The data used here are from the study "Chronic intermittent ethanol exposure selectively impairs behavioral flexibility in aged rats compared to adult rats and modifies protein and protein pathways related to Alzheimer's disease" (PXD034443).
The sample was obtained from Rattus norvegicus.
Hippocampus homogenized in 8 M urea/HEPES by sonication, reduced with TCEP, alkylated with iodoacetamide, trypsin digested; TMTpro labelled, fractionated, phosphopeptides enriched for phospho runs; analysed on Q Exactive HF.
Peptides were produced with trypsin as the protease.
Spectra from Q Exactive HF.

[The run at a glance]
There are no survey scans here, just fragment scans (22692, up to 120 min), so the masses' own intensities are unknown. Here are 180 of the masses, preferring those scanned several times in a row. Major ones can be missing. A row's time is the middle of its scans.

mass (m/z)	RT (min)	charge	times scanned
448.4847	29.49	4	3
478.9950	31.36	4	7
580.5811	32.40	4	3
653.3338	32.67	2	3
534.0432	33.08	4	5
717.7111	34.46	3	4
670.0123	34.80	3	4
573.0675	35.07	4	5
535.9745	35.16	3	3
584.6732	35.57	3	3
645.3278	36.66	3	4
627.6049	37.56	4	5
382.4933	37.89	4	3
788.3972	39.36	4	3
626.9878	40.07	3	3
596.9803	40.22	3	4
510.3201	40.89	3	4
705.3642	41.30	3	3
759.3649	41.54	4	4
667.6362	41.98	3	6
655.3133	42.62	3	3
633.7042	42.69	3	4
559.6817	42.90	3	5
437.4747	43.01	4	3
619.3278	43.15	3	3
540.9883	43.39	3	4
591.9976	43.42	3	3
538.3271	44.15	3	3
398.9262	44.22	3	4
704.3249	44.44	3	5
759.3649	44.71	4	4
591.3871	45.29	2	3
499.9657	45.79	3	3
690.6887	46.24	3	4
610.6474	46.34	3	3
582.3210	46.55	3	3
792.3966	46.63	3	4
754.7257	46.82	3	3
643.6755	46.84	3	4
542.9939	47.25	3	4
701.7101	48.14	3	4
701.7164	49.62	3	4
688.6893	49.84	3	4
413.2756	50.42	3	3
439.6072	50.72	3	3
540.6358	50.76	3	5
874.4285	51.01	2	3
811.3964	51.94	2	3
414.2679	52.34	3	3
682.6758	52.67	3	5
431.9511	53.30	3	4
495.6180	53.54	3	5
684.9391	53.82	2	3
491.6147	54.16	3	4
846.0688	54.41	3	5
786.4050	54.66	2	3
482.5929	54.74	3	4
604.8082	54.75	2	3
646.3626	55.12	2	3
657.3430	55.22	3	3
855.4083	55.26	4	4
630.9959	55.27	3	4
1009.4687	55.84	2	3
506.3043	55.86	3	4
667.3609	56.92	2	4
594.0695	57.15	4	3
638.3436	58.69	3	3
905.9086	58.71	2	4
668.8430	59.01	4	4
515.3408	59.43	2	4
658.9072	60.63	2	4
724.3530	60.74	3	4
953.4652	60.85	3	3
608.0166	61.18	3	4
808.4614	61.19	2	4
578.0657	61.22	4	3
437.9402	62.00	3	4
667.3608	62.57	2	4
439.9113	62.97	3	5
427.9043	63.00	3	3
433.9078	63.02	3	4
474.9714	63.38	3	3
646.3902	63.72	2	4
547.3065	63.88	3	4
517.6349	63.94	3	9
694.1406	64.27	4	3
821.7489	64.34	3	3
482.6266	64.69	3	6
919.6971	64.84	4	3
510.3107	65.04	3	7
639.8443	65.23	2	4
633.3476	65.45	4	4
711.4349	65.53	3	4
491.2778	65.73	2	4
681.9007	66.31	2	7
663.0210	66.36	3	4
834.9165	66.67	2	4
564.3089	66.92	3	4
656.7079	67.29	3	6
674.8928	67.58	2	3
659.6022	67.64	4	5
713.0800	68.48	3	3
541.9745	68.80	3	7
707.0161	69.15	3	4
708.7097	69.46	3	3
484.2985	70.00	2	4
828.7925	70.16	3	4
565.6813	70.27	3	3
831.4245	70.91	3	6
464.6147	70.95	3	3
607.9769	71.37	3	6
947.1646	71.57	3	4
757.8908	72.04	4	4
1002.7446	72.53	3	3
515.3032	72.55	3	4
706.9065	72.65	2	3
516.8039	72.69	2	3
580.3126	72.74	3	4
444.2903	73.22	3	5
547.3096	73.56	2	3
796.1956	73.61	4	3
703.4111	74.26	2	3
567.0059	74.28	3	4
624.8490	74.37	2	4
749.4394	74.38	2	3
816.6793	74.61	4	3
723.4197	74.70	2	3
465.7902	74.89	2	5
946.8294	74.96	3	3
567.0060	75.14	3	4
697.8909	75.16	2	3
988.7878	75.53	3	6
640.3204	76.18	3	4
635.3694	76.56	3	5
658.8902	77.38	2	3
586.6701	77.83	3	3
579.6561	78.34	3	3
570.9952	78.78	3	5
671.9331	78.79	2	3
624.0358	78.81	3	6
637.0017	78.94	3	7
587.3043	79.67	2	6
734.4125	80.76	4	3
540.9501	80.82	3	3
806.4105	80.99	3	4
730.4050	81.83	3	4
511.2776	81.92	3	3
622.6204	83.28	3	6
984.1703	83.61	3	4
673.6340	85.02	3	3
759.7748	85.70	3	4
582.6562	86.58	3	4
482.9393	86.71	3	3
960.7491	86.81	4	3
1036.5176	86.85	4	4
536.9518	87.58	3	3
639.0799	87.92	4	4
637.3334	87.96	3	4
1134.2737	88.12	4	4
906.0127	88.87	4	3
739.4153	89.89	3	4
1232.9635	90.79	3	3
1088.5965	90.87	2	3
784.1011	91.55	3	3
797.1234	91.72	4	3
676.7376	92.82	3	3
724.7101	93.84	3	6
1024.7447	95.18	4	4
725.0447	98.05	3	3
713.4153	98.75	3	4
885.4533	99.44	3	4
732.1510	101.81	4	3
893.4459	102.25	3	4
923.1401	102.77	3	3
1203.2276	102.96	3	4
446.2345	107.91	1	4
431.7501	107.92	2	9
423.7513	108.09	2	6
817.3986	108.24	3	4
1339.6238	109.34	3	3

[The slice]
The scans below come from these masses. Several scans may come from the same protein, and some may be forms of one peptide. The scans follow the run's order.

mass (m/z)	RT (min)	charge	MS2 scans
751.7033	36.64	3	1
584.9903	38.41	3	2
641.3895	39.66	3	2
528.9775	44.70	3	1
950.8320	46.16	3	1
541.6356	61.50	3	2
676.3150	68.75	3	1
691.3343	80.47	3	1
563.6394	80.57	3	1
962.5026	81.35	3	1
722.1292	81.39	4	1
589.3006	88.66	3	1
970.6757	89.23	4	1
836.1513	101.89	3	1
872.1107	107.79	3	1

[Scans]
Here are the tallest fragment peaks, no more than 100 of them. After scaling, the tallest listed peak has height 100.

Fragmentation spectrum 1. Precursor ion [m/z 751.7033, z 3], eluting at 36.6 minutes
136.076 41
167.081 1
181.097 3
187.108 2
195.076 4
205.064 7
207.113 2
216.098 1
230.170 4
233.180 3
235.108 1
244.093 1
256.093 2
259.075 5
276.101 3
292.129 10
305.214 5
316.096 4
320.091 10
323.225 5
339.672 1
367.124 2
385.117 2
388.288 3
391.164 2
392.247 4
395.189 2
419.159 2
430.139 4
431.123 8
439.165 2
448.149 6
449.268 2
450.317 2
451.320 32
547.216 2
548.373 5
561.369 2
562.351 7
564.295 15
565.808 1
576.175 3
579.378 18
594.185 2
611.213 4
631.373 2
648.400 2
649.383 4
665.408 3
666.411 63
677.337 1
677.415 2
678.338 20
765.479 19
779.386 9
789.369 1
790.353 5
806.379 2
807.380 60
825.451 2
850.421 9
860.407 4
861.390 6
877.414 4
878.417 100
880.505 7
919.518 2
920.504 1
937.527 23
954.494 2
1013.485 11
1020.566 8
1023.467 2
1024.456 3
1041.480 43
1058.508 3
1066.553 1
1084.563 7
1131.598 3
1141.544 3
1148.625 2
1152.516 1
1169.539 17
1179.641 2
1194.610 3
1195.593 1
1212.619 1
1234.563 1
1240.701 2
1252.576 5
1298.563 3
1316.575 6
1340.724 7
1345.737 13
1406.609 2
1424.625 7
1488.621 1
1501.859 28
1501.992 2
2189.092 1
Interpretation: [+304.2071]-SGDNEAYQM[+15.9949]GDVSQK[+304.2071] - almost certain, 99%
Protein: Single-stranded DNA-binding protein, mitochondrial (Ssbp1, P28042)
Peak assignments: 136.08 is Y immonium, 187.11 is int(VS), 205.06 is int(M[+15.9949]G), 207.11 is int(AY-CO), 216.10 is int(SQ), 235.11 is int(AY), 244.09 is int(NE), 276.10 is int(QM[+15.9949]), 292.13 is int(YQ), 305.21 is intact tag, 320.09 is int(M[+15.9949]GD), 392.25 is b1, 419.16 is int(M[+15.9949]GDV), 439.17 is int(YQM[+15.9949]), 448.15 is int(QM[+15.9949]GD), 449.27 is b2, 451.32 is y1, 561.37 is y2-H2O, 562.35 is y2-NH3, 564.30 is b3, 579.38 is y2, 648.40 is y3-H2O, 649.38 is y3-NH3, 666.41 is y3, 678.34 is b4, 765.48 is y4, 779.39 is y11-H2O^2, 789.37 is b5-H2O, 790.35 is b5-NH3, 807.38 is b5, 850.42 is a6, 860.41 is b6-H2O, 861.39 is b6-NH3, 878.42 is b6, 880.51 is y5, 919.52 is y6-H2O, 920.50 is y6-NH3, 937.53 is y6, 1013.49 is a7, 1020.57 is y7-CH4SO, 1023.47 is b7-H2O, 1024.46 is b7-NH3, 1041.48 is b7, 1066.55 is y7-H2O, 1084.56 is y7, 1141.54 is a8, 1148.63 is y8-CH4SO, 1152.52 is b8-NH3, 1169.54 is b8, 1194.61 is y8-H2O, 1195.59 is y8-NH3, 1212.62 is y8, 1252.58 is b9-CH4SO, 1298.56 is b9-H2O, 1316.58 is b9, 1424.63 is b11-CH4SO, 1488.62 is b11

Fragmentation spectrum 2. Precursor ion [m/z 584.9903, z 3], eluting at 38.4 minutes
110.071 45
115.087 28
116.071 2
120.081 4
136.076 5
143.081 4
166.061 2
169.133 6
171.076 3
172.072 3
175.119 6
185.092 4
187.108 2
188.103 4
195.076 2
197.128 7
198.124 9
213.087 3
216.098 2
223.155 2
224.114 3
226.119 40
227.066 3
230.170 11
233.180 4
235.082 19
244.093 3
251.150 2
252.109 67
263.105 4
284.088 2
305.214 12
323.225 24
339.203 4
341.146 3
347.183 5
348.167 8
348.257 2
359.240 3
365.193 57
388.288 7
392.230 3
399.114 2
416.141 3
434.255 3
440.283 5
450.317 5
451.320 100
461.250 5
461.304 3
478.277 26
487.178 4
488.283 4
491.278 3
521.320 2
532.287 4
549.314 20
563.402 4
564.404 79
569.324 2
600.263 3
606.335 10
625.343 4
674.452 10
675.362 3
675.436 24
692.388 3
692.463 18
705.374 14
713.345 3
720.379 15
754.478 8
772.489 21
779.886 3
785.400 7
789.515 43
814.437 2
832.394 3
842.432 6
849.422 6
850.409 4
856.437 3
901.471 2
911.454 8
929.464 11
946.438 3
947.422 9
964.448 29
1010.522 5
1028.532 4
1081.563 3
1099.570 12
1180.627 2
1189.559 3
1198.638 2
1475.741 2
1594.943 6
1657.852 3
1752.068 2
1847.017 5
Interpretation: NHILAGNEDPQLK[+304.2071] - almost certain, 99%
Protein: Meiosis regulator for oocyte development (Mios, D3Z9C0)
Peak assignments: 110.07 is H immonium, 172.07 is int(GN), 185.09 is int(DP-CO), 198.12 is int(PQ-CO), 213.09 is int(DP), 216.10 is int(NE-CO), 223.16 is int(HI-CO), 224.11 is a2, 226.12 is int(PQ), 235.08 is b2-NH3, 244.09 is int(NE), 251.15 is int(HI), 252.11 is b2, 305.21 is intact tag, 339.20 is int(PQL), 341.15 is int(DPQ), 347.18 is b3-H2O, 348.17 is b3-NH3, 365.19 is b3, 416.14 is int(GNED), 451.32 is y1, 461.25 is b4-NH3, 478.28 is b4, 521.32 is a5, 532.29 is b5-NH3, 549.31 is b5, 564.40 is y2, 606.34 is b6, 674.45 is y3-H2O, 675.44 is y3-NH3, 692.39 is a7, 692.46 is y3, 720.38 is b7, 772.49 is y4-NH3, 789.52 is y4, 832.39 is b8-NH3, 849.42 is b8, 946.44 is b9-H2O, 947.42 is b9-NH3, 964.45 is b9, 1189.56 is b11

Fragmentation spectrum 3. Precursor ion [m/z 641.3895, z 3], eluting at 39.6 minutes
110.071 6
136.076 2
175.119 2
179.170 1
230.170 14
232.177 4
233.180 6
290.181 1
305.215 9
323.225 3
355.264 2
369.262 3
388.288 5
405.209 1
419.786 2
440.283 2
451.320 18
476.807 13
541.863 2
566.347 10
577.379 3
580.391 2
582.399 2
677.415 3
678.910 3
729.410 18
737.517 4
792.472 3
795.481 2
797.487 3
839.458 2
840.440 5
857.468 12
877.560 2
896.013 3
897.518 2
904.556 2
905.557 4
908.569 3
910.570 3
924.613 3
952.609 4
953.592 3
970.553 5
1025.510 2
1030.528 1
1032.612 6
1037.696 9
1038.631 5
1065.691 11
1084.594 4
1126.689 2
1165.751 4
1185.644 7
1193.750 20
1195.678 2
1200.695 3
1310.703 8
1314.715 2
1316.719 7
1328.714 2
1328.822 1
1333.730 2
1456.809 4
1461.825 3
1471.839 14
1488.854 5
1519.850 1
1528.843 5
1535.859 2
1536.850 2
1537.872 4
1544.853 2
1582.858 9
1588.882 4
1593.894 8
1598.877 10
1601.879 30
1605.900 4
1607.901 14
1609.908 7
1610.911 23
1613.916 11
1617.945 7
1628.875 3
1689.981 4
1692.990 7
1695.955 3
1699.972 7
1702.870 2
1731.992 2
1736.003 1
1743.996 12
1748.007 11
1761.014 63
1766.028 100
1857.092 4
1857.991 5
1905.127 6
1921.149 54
Interpretation: [+304.2071]-K[+304.2071]TNIQYDK[+304.2071] - almost certain, 99%
Protein: Anoctamin (Ano3, F1M0A0)
Peak assignments: 136.08 is Y immonium, 305.22 is intact tag, 369.26 is b1^2, 419.79 is b2^2, 451.32 is y1, 476.81 is b3^2, 566.35 is y2, 678.91 is b6^2, 729.41 is y3, 737.52 is b1, 839.46 is y4-H2O, 840.44 is y4-NH3, 857.47 is y4, 924.61 is a3, 952.61 is b3, 970.55 is y5, 1037.70 is a4, 1065.69 is b4, 1084.59 is y6, 1165.75 is a5, 1185.64 is y7, 1193.75 is b5, 1471.84 is b7

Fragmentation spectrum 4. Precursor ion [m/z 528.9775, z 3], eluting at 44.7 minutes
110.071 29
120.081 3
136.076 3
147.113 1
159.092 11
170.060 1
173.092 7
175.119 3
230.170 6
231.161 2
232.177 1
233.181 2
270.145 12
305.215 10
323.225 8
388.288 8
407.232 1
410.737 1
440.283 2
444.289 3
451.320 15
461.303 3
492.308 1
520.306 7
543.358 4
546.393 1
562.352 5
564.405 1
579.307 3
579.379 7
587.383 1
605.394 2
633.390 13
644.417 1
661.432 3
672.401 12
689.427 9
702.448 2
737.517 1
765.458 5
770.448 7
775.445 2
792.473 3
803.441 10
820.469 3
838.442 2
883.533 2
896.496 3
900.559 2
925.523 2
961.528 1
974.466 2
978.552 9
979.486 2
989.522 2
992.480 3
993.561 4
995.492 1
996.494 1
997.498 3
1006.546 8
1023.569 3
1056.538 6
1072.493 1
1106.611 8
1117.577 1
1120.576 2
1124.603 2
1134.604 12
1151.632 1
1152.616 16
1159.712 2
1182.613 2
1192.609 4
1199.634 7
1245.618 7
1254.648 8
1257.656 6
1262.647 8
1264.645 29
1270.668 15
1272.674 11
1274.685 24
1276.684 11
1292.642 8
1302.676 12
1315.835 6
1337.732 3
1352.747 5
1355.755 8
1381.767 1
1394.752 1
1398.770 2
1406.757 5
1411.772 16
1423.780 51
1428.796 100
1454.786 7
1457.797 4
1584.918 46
Interpretation: [+304.2071]-RVEMWQK[+304.2071] - almost certain, 98%
Protein: Protein tyrosine phosphatase domain-containing protein 1 (Ptpdc1, A6J6Y8)
Peak assignments: 159.09 is W immonium, 231.16 is b1^2, 305.22 is intact tag, 410.74 is b4^2, 451.32 is y1, 543.36 is b2-NH3, 562.35 is y2-NH3, 579.38 is y2, 661.43 is a3, 672.40 is b3-NH3, 689.43 is b3, 765.46 is y3, 792.47 is a4, 803.44 is b4-NH3, 820.47 is b4, 896.50 is y4, 978.55 is a5, 989.52 is b5-NH3, 1006.55 is b5, 1106.61 is a6, 1117.58 is b6-NH3, 1124.60 is y6, 1134.60 is b6, 1584.92 is precursor

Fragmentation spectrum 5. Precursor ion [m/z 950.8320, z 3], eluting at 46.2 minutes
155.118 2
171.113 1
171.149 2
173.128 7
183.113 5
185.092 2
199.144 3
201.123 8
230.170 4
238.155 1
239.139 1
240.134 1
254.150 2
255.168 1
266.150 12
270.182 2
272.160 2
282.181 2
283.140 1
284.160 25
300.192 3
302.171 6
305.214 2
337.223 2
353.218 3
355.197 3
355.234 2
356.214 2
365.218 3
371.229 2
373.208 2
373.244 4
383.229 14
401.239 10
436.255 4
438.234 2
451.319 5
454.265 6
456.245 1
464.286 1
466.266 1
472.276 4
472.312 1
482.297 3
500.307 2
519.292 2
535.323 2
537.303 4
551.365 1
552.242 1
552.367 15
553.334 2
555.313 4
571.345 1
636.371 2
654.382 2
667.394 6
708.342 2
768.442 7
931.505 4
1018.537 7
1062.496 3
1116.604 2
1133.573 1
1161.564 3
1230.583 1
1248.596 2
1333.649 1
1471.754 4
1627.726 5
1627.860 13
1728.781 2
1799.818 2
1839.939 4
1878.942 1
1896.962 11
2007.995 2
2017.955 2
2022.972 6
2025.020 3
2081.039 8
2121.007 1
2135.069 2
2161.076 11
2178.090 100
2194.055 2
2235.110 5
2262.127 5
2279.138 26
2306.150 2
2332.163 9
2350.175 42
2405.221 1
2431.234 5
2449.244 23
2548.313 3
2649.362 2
Interpretation: VTTVVATPGQGPDRPQEVSYTDTK[+304.2071] - almost certain, 99%
Protein: Glycogen synthase kinase-3 beta (Gsk3b, P18266)
Peak assignments: 173.13 is a2, 183.11 is b2-H2O, 201.12 is b2, 254.15 is int(VAT-H2O), 270.18 is int(VVA), 272.16 is int(VAT), 282.18 is int(TVV-H2O), 283.14 is int(PGQ), 284.16 is b3-H2O, 300.19 is int(TVV), 302.17 is b3, 305.21 is intact tag, 371.23 is int(TVVA), 373.24 is a4, 383.23 is b4-H2O, 401.24 is b4, 451.32 is y1, 472.31 is a5, 482.30 is b5-H2O, 500.31 is b5, 552.24 is int(PGQGPD), 552.37 is y2, 553.33 is b6-H2O, 571.35 is b6, 654.38 is b7-H2O, 667.39 is y3, 768.44 is y4, 931.51 is y5, 1018.54 is y6, 1471.75 is y10, 1627.86 is y11, 1839.94 is y13, 1878.94 is y14-H2O, 1896.96 is y14, 2008.00 is y15-NH3, 2025.02 is y15, 2161.08 is y17-H2O, 2262.13 is y18-H2O

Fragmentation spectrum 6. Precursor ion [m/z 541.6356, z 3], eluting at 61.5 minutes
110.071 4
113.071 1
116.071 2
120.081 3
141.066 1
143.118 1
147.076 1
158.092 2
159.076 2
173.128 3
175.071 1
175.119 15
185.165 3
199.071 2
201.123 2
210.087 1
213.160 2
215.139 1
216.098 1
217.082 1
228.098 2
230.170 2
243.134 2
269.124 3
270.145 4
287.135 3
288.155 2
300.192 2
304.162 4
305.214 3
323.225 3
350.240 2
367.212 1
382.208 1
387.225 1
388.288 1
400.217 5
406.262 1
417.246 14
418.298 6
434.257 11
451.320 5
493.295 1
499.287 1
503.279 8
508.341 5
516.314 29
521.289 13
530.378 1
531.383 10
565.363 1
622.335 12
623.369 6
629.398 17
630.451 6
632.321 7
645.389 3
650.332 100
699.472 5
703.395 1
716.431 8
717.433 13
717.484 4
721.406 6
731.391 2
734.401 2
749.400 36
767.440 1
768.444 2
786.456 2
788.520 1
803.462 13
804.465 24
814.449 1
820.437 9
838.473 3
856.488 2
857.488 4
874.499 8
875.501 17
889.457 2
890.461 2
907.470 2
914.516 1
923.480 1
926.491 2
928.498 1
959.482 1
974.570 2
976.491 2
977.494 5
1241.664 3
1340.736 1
Interpretation: [+304.2071]-ESEVASSLVLER - almost certain, 99%
Protein: Single-stranded DNA-binding protein, mitochondrial (Ssbp1, P28042)
Peak assignments: 141.07 is int(AS-H2O), 147.08 is int(SS-CO), 158.09 is y1-NH3, 159.08 is int(AS), 173.13 is int(SL-CO), 175.07 is int(SS), 175.12 is y1, 185.17 is int(LV-CO), 199.07 is int(SE-H2O), 201.12 is int(SL), 213.16 is int(LV), 215.14 is int(LE-CO), 217.08 is int(SE), 243.13 is int(LE), 270.15 is int(SSL-H2O), 287.14 is y2-NH3, 288.16 is int(SSL), 300.19 is int(SLV), 304.16 is y2, 305.21 is intact tag, 387.23 is int(SSLV), 400.22 is y3-NH3, 406.26 is a1, 417.25 is y3, 434.26 is b1, 493.30 is a2, 499.29 is y4-NH3, 503.28 is b2-H2O, 516.31 is y4, 521.29 is b2, 622.34 is a3, 629.40 is y5, 632.32 is b3-H2O, 650.33 is b3, 716.43 is y6, 721.41 is a4, 731.39 is b4-H2O, 749.40 is b4, 803.46 is y7, 820.44 is b5, 856.49 is y8-H2O, 874.50 is y8, 889.46 is b6-H2O, 890.46 is b6-H2O isotope, 907.47 is b6, 976.49 is b7-H2O

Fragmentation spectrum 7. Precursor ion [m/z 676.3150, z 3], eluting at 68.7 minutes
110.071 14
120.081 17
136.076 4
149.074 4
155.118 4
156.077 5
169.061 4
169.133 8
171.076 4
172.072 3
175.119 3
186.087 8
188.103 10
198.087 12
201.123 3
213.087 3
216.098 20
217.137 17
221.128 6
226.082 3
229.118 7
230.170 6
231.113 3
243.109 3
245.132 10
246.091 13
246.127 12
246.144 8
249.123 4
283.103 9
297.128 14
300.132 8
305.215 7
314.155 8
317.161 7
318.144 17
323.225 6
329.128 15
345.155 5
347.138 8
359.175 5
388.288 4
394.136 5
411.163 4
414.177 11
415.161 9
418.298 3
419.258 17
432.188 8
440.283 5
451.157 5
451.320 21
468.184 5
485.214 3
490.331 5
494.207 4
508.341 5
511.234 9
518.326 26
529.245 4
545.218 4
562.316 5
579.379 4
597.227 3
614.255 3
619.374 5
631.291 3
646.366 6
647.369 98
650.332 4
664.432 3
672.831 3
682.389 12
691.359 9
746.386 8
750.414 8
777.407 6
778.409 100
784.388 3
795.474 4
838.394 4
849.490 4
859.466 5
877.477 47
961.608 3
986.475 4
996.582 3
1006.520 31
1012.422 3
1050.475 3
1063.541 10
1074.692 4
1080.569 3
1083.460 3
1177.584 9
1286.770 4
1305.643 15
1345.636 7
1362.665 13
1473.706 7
Interpretation: [+304.2071]-NVEMVEGNQGQMC[+57.0215]IN - almost certain, 99%
Protein: Hexokinase-1 (Hk1, P05708)
Peak assignments: 172.07 is int(GN), 186.09 is int(QG), 229.12 is y2-NH3, 243.11 is int(NQ), 246.14 is y2, 300.13 is int(GNQ), 305.22 is intact tag, 419.26 is b1, 490.33 is a2, 518.33 is b2, 619.37 is a3, 647.37 is b3, 750.41 is a4, 778.41 is b4, 859.47 is b5-H2O, 877.48 is b5, 1006.52 is b6, 1063.54 is b7, 1177.58 is b8, 1305.64 is b9, 1345.64 is b10-NH3, 1362.67 is b10, 1473.71 is b11-NH3

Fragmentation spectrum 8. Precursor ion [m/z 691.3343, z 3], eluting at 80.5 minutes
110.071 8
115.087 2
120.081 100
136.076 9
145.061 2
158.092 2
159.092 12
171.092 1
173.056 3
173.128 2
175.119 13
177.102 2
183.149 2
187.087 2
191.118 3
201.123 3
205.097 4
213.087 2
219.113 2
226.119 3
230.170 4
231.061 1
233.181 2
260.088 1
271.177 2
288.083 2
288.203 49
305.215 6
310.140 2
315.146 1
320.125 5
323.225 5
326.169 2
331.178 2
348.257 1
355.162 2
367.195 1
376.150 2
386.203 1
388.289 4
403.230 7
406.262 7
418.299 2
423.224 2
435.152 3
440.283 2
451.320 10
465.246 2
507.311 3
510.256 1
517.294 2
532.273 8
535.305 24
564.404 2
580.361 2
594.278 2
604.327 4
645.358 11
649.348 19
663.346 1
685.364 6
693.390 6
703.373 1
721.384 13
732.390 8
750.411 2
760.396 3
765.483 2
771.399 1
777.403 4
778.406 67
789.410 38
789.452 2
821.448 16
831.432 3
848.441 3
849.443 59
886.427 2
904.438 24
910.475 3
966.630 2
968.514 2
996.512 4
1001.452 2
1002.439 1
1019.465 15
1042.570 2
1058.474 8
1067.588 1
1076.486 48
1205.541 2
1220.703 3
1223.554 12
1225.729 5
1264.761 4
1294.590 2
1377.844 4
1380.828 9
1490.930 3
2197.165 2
Interpretation: [+304.2071]-TEWGAFGDDGSLEDIR - almost certain, 99%
Protein: Hexokinase-1 (Hk1, P05708)
Peak assignments: 120.08 is F immonium, 145.06 is int(GS), 158.09 is y1-NH3, 159.09 is W immonium, 173.06 is int(GD), 173.13 is int(SL-CO), 175.12 is y1, 177.10 is int(FG-CO), 191.12 is int(AF-CO), 201.12 is int(SL), 205.10 is int(FG), 219.11 is int(AF), 231.06 is int(DD), 260.09 is int(DGS), 271.18 is y2-NH3, 288.08 is int(GDD), 288.20 is y2, 305.22 is intact tag, 315.15 is int(WGA), 320.13 is int(FGD), 386.20 is y3-NH3, 403.23 is y3, 406.26 is b1, 435.15 is int(FGDD), 507.31 is a2, 517.29 is b2-H2O, 532.27 is y4, 535.31 is b2, 645.36 is y5, 693.39 is a3, 703.37 is b3-H2O, 721.38 is b3, 732.39 is y6, 750.41 is a4, 760.40 is b4-H2O, 771.40 is y7-H2O, 778.41 is b4, 789.41 is y7, 821.45 is a5, 831.43 is b5-H2O, 849.44 is b5, 886.43 is y8-H2O, 904.44 is y8, 968.51 is a6, 996.51 is b6, 1001.45 is y9-H2O, 1002.44 is y9-NH3, 1019.47 is y9, 1058.47 is y10-H2O, 1076.49 is y10, 1205.54 is y11-H2O, 1223.55 is y11, 1294.59 is y12

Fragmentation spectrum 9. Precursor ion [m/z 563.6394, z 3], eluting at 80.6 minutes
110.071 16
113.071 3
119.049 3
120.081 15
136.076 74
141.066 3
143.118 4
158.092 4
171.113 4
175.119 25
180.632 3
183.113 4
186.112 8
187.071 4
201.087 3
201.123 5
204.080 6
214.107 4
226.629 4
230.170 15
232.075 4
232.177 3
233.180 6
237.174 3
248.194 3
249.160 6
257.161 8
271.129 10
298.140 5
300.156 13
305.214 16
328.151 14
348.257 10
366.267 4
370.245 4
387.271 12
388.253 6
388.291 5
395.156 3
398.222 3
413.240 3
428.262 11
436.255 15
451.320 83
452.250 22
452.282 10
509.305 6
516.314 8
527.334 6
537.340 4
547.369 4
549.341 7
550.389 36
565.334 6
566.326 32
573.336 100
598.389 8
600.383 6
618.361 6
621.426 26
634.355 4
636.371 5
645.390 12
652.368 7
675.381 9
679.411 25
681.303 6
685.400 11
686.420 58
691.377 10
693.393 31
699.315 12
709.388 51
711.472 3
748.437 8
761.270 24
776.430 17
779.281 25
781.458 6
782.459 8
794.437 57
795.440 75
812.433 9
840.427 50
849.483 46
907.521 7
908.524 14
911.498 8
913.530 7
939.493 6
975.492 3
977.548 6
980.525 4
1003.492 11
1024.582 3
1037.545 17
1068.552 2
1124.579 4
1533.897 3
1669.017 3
Interpretation: [+304.2071]-M[+15.9949]ISGMYLGEIVR - almost certain, 99%
Protein: Hexokinase-1 (Hk1, P05708) (or a close relative)
Peak assignments: 136.08 is Y immonium, 158.09 is y1-NH3, 175.12 is y1, 257.16 is y2-NH3, 300.16 is int(LGE), 305.21 is intact tag, 370.25 is y3-NH3, 387.27 is y3, 413.24 is int(LGEI), 452.25 is b1, 516.31 is y4, 537.34 is a2, 565.33 is b2, 573.34 is y5, 634.36 is b3-H2O, 645.39 is b4-CH4SO, 652.37 is b3, 686.42 is y6, 691.38 is b4-H2O, 709.39 is b4, 776.43 is b5-CH4SO, 812.43 is a5, 840.43 is b5, 849.48 is y7, 939.49 is b6-CH4SO, 975.49 is a6, 980.53 is y8, 1003.49 is b6, 1037.55 is y9, 1124.58 is y10

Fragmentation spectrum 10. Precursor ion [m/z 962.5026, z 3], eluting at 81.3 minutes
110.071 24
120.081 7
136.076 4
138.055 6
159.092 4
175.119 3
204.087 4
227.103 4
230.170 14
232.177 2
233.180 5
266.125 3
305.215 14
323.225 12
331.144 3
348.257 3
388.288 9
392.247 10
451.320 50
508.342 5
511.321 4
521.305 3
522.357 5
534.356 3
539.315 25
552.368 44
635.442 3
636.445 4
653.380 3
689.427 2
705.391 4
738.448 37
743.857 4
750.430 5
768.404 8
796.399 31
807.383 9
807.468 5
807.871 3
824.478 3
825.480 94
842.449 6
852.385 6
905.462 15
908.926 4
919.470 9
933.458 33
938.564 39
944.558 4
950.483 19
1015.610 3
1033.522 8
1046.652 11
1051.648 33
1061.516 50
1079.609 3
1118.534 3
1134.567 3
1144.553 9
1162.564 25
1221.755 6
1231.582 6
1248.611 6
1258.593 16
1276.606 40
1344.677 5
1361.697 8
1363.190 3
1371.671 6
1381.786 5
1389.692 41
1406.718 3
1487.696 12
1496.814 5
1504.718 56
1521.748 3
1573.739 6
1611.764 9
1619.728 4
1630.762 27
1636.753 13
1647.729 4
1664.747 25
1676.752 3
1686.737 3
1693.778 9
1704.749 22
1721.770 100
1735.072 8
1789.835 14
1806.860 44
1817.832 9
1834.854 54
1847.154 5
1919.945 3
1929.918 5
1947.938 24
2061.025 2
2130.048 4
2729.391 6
Interpretation: [+304.2071]-SFPC[+57.0215]HQTNLDC[+57.0215]GILISWTK[+304.2071] - almost certain, 99%
Protein: Hexokinase-1 (Hk1, P05708)
Peak assignments: 110.07 is H immonium, 120.08 is F immonium, 159.09 is W immonium, 266.13 is int(HQ), 305.22 is intact tag, 331.14 is int(C[+57.0215]GI), 392.25 is b1, 451.32 is y1, 511.32 is a2, 521.31 is b2-H2O, 534.36 is y2-H2O, 539.32 is b2, 552.37 is y2, 738.45 is y3, 743.86 is b10-H2O^2, 768.40 is a4, 796.40 is b4, 807.47 is y4-H2O, 825.48 is y4, 852.39 is b12-H2O^2, 905.46 is a5, 908.93 is b13-H2O^2, 933.46 is b5, 938.56 is y5, 1033.52 is a6, 1051.65 is y6, 1061.52 is b6, 1134.57 is a7, 1144.55 is b7-H2O, 1162.56 is b7, 1221.76 is y8, 1248.61 is a8, 1258.59 is b8-H2O, 1276.61 is b8, 1361.70 is a9, 1371.67 is b9-H2O, 1381.79 is y9, 1389.69 is b9, 1487.70 is b10-NH3, 1496.81 is y10, 1504.72 is b10, 1636.75 is a11, 1647.73 is b11-NH3, 1664.75 is b11, 1693.78 is a12, 1704.75 is b12-NH3, 1721.77 is b12, 1806.86 is a13, 1817.83 is b13-NH3, 1834.85 is b13, 1919.95 is a14, 1929.92 is b14-H2O, 1947.94 is b14, 2061.03 is b15, 2130.05 is b16-H2O

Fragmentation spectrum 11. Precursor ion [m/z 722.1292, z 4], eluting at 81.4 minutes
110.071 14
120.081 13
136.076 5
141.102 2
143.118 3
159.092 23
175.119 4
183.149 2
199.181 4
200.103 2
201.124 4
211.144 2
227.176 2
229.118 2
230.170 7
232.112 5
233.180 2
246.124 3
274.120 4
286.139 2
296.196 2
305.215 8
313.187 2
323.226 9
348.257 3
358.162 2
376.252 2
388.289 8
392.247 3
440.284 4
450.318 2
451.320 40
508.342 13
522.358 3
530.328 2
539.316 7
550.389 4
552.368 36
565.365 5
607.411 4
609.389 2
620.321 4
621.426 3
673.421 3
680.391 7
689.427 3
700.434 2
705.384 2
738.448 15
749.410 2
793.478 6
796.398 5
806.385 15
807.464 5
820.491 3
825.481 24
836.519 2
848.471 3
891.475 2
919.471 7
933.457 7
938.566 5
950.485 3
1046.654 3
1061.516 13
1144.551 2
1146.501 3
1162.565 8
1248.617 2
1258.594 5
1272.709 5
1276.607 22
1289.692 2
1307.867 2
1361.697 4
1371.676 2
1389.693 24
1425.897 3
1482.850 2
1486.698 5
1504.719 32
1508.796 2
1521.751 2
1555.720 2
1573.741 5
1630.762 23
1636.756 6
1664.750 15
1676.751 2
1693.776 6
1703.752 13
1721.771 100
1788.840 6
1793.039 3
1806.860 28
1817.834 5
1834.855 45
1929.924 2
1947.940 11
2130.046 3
Same neutral mass as scan 10, at another charge and at about the same time. Recurring here: scan 10's b12, b13, b14, y1, y2, y3, y4 and y5.
Interpretation: [+304.2071]-SFPC[+57.0215]HQTNLDC[+57.0215]GILISWTK[+304.2071] - almost certain, 99%
Protein: Hexokinase-1 (Hk1, P05708)
Peak assignments: 110.07 is H immonium, 120.08 is F immonium, 159.09 is W immonium, 199.18 is int(IL-CO), 201.12 is int(IS), 227.18 is int(IL), 229.12 is int(LD), 246.12 is int(SW-CO), 274.12 is int(SW), 305.22 is intact tag, 392.25 is b1, 451.32 is y1, 539.32 is b2, 552.37 is y2, 738.45 is y3, 796.40 is b4, 807.46 is y4-H2O, 825.48 is y4, 933.46 is b5, 938.57 is y5, 1061.52 is b6, 1144.55 is b7-H2O, 1162.57 is b7, 1248.62 is a8, 1258.59 is b8-H2O, 1276.61 is b8, 1361.70 is a9, 1371.68 is b9-H2O, 1389.69 is b9, 1486.70 is b10-H2O, 1504.72 is b10, 1636.76 is a11, 1664.75 is b11, 1693.78 is a12, 1703.75 is b12-H2O, 1721.77 is b12, 1806.86 is a13, 1817.83 is b13-NH3, 1834.86 is b13, 1929.92 is b14-H2O, 1947.94 is b14, 2130.05 is b16-H2O

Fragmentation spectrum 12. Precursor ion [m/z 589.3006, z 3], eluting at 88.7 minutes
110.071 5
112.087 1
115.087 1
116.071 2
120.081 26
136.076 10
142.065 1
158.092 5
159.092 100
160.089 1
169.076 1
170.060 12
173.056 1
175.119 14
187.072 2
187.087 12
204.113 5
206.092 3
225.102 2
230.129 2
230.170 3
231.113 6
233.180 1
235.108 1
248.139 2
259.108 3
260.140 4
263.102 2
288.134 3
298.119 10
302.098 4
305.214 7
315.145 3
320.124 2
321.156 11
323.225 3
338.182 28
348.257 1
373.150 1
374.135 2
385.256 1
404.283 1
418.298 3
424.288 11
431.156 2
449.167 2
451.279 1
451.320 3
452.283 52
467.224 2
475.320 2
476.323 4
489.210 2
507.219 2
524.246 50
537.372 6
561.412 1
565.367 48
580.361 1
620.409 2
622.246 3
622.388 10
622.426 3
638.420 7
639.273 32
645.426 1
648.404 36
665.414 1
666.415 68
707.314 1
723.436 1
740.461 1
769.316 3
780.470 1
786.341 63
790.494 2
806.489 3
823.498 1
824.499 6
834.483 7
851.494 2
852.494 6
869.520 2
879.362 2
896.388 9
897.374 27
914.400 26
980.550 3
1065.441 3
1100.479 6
Interpretation: [+304.2071]-FLTWQFDGEYR - almost certain, 99%
Protein: Mitochondrial import receptor subunit TOM40B (Tomm40l, A4F267)
Peak assignments: 112.09 is R-NH3 immonium, 120.08 is F immonium, 136.08 is Y immonium, 158.09 is y1-NH3, 159.09 is W immonium, 173.06 is int(DG), 175.12 is y1, 187.07 is int(GE), 235.11 is int(FD-CO), 260.14 is int(TW-CO), 263.10 is int(FD), 288.13 is int(TW), 302.10 is int(DGE), 305.21 is intact tag, 315.15 is int(WQ), 320.12 is int(FDG), 321.16 is y2-NH3, 338.18 is y2, 424.29 is a1, 449.17 is int(FDGE), 452.28 is b1, 467.22 is y3, 507.22 is y4-NH3, 524.25 is y4, 537.37 is a2, 565.37 is b2, 622.25 is y5-NH3, 638.42 is a3, 639.27 is y5, 648.40 is b3-H2O, 666.42 is b3, 769.32 is y6-NH3, 786.34 is y6, 824.50 is a4, 834.48 is b4-H2O, 852.49 is b4, 896.39 is y7-H2O, 897.37 is y7-NH3, 914.40 is y7, 980.55 is b5, 1100.48 is y8

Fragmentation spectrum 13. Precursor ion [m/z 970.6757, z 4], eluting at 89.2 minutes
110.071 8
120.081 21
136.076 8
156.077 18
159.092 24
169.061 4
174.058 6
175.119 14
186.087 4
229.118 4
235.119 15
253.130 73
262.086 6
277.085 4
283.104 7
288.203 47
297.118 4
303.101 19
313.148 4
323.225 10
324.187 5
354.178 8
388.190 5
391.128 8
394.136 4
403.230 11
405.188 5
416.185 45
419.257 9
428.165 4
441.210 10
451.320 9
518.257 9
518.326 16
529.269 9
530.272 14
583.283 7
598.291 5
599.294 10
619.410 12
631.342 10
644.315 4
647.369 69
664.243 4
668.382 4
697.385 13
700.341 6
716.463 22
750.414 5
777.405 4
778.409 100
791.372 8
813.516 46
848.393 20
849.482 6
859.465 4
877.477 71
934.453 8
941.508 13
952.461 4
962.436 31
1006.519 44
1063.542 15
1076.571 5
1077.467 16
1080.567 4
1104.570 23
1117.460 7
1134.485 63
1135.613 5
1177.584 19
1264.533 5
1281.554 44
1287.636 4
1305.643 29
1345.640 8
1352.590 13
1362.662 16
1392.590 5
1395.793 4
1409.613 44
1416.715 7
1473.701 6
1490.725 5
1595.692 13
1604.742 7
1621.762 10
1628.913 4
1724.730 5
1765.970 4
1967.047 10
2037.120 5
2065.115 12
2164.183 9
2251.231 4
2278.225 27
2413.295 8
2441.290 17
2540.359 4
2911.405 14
Relative to scan 7, this peptide measures about 1852.75 Da heavier. Recurring here: scan 7's b3, b4, b5, b6, b7, b8, b9 and b10.
Interpretation: [+304.2071]-NVEMVEGNQGQMC[+57.0215]INM[+15.9949]EWGAFGDNGC[+57.0215]LDDIR - highly likely, 95%
Protein: Hexokinase-1 (Hk1, P05708)
Peak assignments: 120.08 is F immonium, 159.09 is W immonium, 175.12 is y1, 186.09 is int(QG), 229.12 is int(VE), 262.09 is int(NM[+15.9949]), 277.09 is int(M[+15.9949]E), 288.20 is y2, 391.13 is int(NM[+15.9949]E), 403.23 is y3, 416.19 is y7-NH3^2, 419.26 is b1, 518.26 is y4, 518.33 is b2, 631.34 is y5, 647.37 is b3, 750.41 is a4, 778.41 is b4, 791.37 is y6, 848.39 is y7, 849.48 is a5, 859.47 is b5-H2O, 877.48 is b5, 962.44 is y8, 1006.52 is b6, 1063.54 is b7, 1077.47 is y9, 1117.46 is y10-NH3, 1134.49 is y10, 1177.58 is b8, 1264.53 is y11-NH3, 1281.55 is y11, 1287.64 is b9-H2O, 1305.64 is b9, 1345.64 is b10-NH3, 1352.59 is y12, 1362.66 is b10, 1392.59 is y13-NH3, 1409.61 is y13, 1473.70 is b11-NH3, 1490.73 is b11, 1595.69 is y14, 1604.74 is b12-NH3, 1621.76 is b12, 1724.73 is y15

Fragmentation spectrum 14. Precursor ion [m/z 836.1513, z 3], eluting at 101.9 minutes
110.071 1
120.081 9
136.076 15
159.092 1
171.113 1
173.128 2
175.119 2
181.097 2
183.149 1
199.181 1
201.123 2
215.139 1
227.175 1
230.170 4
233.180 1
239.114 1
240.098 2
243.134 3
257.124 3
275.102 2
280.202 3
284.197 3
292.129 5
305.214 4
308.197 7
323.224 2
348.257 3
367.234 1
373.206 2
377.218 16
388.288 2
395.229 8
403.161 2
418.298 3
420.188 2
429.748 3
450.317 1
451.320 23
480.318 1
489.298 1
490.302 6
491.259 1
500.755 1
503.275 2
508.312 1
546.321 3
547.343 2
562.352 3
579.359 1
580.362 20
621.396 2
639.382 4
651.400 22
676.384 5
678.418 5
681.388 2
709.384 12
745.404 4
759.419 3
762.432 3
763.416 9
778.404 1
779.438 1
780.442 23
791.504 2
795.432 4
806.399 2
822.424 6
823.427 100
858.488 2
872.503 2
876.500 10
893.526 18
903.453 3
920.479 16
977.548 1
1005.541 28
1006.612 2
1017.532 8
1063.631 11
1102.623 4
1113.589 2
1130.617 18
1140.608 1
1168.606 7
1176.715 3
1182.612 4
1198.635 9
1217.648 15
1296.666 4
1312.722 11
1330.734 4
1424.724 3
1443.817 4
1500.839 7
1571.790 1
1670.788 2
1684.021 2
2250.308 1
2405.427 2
Interpretation: [+304.2071]-PSGYNPPISILGILEAEK[+304.2071] - almost certain, 99%
Protein: Integrin subunit alpha 6 (Itga6, A0ABK0LL92)
Peak assignments: 136.08 is Y immonium, 171.11 is int(LG), 173.13 is int(IS-CO), 199.18 is int(IL-CO), 201.12 is int(IS), 215.14 is int(LE-CO), 227.18 is int(IL), 243.13 is int(LE), 284.20 is int(ILG), 305.21 is intact tag, 308.20 is int(PPI), 395.23 is int(PPIS), 451.32 is y1, 489.30 is b2, 508.31 is int(PPISI), 546.32 is b3, 562.35 is y2-H2O, 580.36 is y2, 621.40 is int(PPISIL), 651.40 is y3, 681.39 is a4, 709.38 is b4, 762.43 is y4-H2O, 763.42 is y4-NH3, 780.44 is y4, 795.43 is a5, 806.40 is b5-NH3, 823.43 is b5, 876.50 is y5-NH3, 893.53 is y5, 903.45 is b6-NH3, 920.48 is b6, 1006.61 is y6, 1017.53 is b7, 1063.63 is y7, 1102.62 is a8, 1113.59 is b8-NH3, 1130.62 is b8, 1176.72 is y8, 1217.65 is b9, 1312.72 is b10-H2O, 1330.73 is b10, 1443.82 is b11, 1500.84 is b12, 1684.02 is y13

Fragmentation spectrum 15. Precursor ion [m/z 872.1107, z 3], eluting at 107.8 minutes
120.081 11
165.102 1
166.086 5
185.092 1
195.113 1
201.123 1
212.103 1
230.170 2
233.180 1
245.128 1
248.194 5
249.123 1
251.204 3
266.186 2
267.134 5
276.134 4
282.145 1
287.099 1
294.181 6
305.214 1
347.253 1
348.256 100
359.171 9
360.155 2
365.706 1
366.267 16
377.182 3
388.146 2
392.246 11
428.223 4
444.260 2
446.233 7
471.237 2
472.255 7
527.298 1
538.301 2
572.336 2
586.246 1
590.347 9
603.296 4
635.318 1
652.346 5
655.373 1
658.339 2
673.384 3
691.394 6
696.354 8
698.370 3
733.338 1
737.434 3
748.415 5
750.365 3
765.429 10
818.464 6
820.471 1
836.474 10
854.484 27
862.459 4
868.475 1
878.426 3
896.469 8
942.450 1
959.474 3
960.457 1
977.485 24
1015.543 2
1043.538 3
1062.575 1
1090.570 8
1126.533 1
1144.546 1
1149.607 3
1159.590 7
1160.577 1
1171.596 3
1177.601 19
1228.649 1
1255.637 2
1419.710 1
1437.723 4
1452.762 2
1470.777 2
Interpretation: not identified

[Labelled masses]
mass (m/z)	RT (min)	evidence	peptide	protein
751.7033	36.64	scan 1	[+304.2071]-SGDNEAYQM[+15.9949]GDVSQK[+304.2071]	Ssbp1
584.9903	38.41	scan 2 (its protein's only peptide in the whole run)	NHILAGNEDPQLK[+304.2071]	Mios (rests on one peptide)
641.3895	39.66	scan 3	[+304.2071]-K[+304.2071]TNIQYDK[+304.2071]	Ano3
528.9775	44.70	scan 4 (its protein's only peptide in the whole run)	[+304.2071]-RVEMWQK[+304.2071]	Ptpdc1 (rests on one peptide)
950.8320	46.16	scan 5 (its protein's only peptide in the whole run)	VTTVVATPGQGPDRPQEVSYTDTK[+304.2071]	Gsk3b (rests on one peptide)
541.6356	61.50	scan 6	[+304.2071]-ESEVASSLVLER	Ssbp1
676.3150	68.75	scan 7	[+304.2071]-NVEMVEGNQGQMC[+57.0215]IN	Hk1
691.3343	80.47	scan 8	[+304.2071]-TEWGAFGDDGSLEDIR	Hk1
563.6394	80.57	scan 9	[+304.2071]-M[+15.9949]ISGMYLGEIVR	Hk1 (or a close relative)
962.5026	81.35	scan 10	[+304.2071]-SFPC[+57.0215]HQTNLDC[+57.0215]GILISWTK[+304.2071]	Hk1
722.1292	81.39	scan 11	[+304.2071]-SFPC[+57.0215]HQTNLDC[+57.0215]GILISWTK[+304.2071]	Hk1
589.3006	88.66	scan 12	[+304.2071]-FLTWQFDGEYR	Tomm40l
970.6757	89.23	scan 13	[+304.2071]-NVEMVEGNQGQMC[+57.0215]INM[+15.9949]EWGAFGDNGC[+57.0215]LDDIR	Hk1
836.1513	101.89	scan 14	[+304.2071]-PSGYNPPISILGILEAEK[+304.2071]	Itga6
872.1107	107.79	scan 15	unknown	-

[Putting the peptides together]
- Scans 1 and 6: 2 peptides of Single-stranded DNA-binding protein, mitochondrial (Ssbp1, P28042). These scans cover residues 17-28 and 67-81 of its 151 residues.
- Scans 7, 8, 9, 10, 11 and 13: 5 peptides of Hexokinase-1 (Hk1, P05708). These scans cover residues 259-274, 603-621, 692-722 and 744-755 of its 918 residues. 1 of the peptides could also come from a close relative.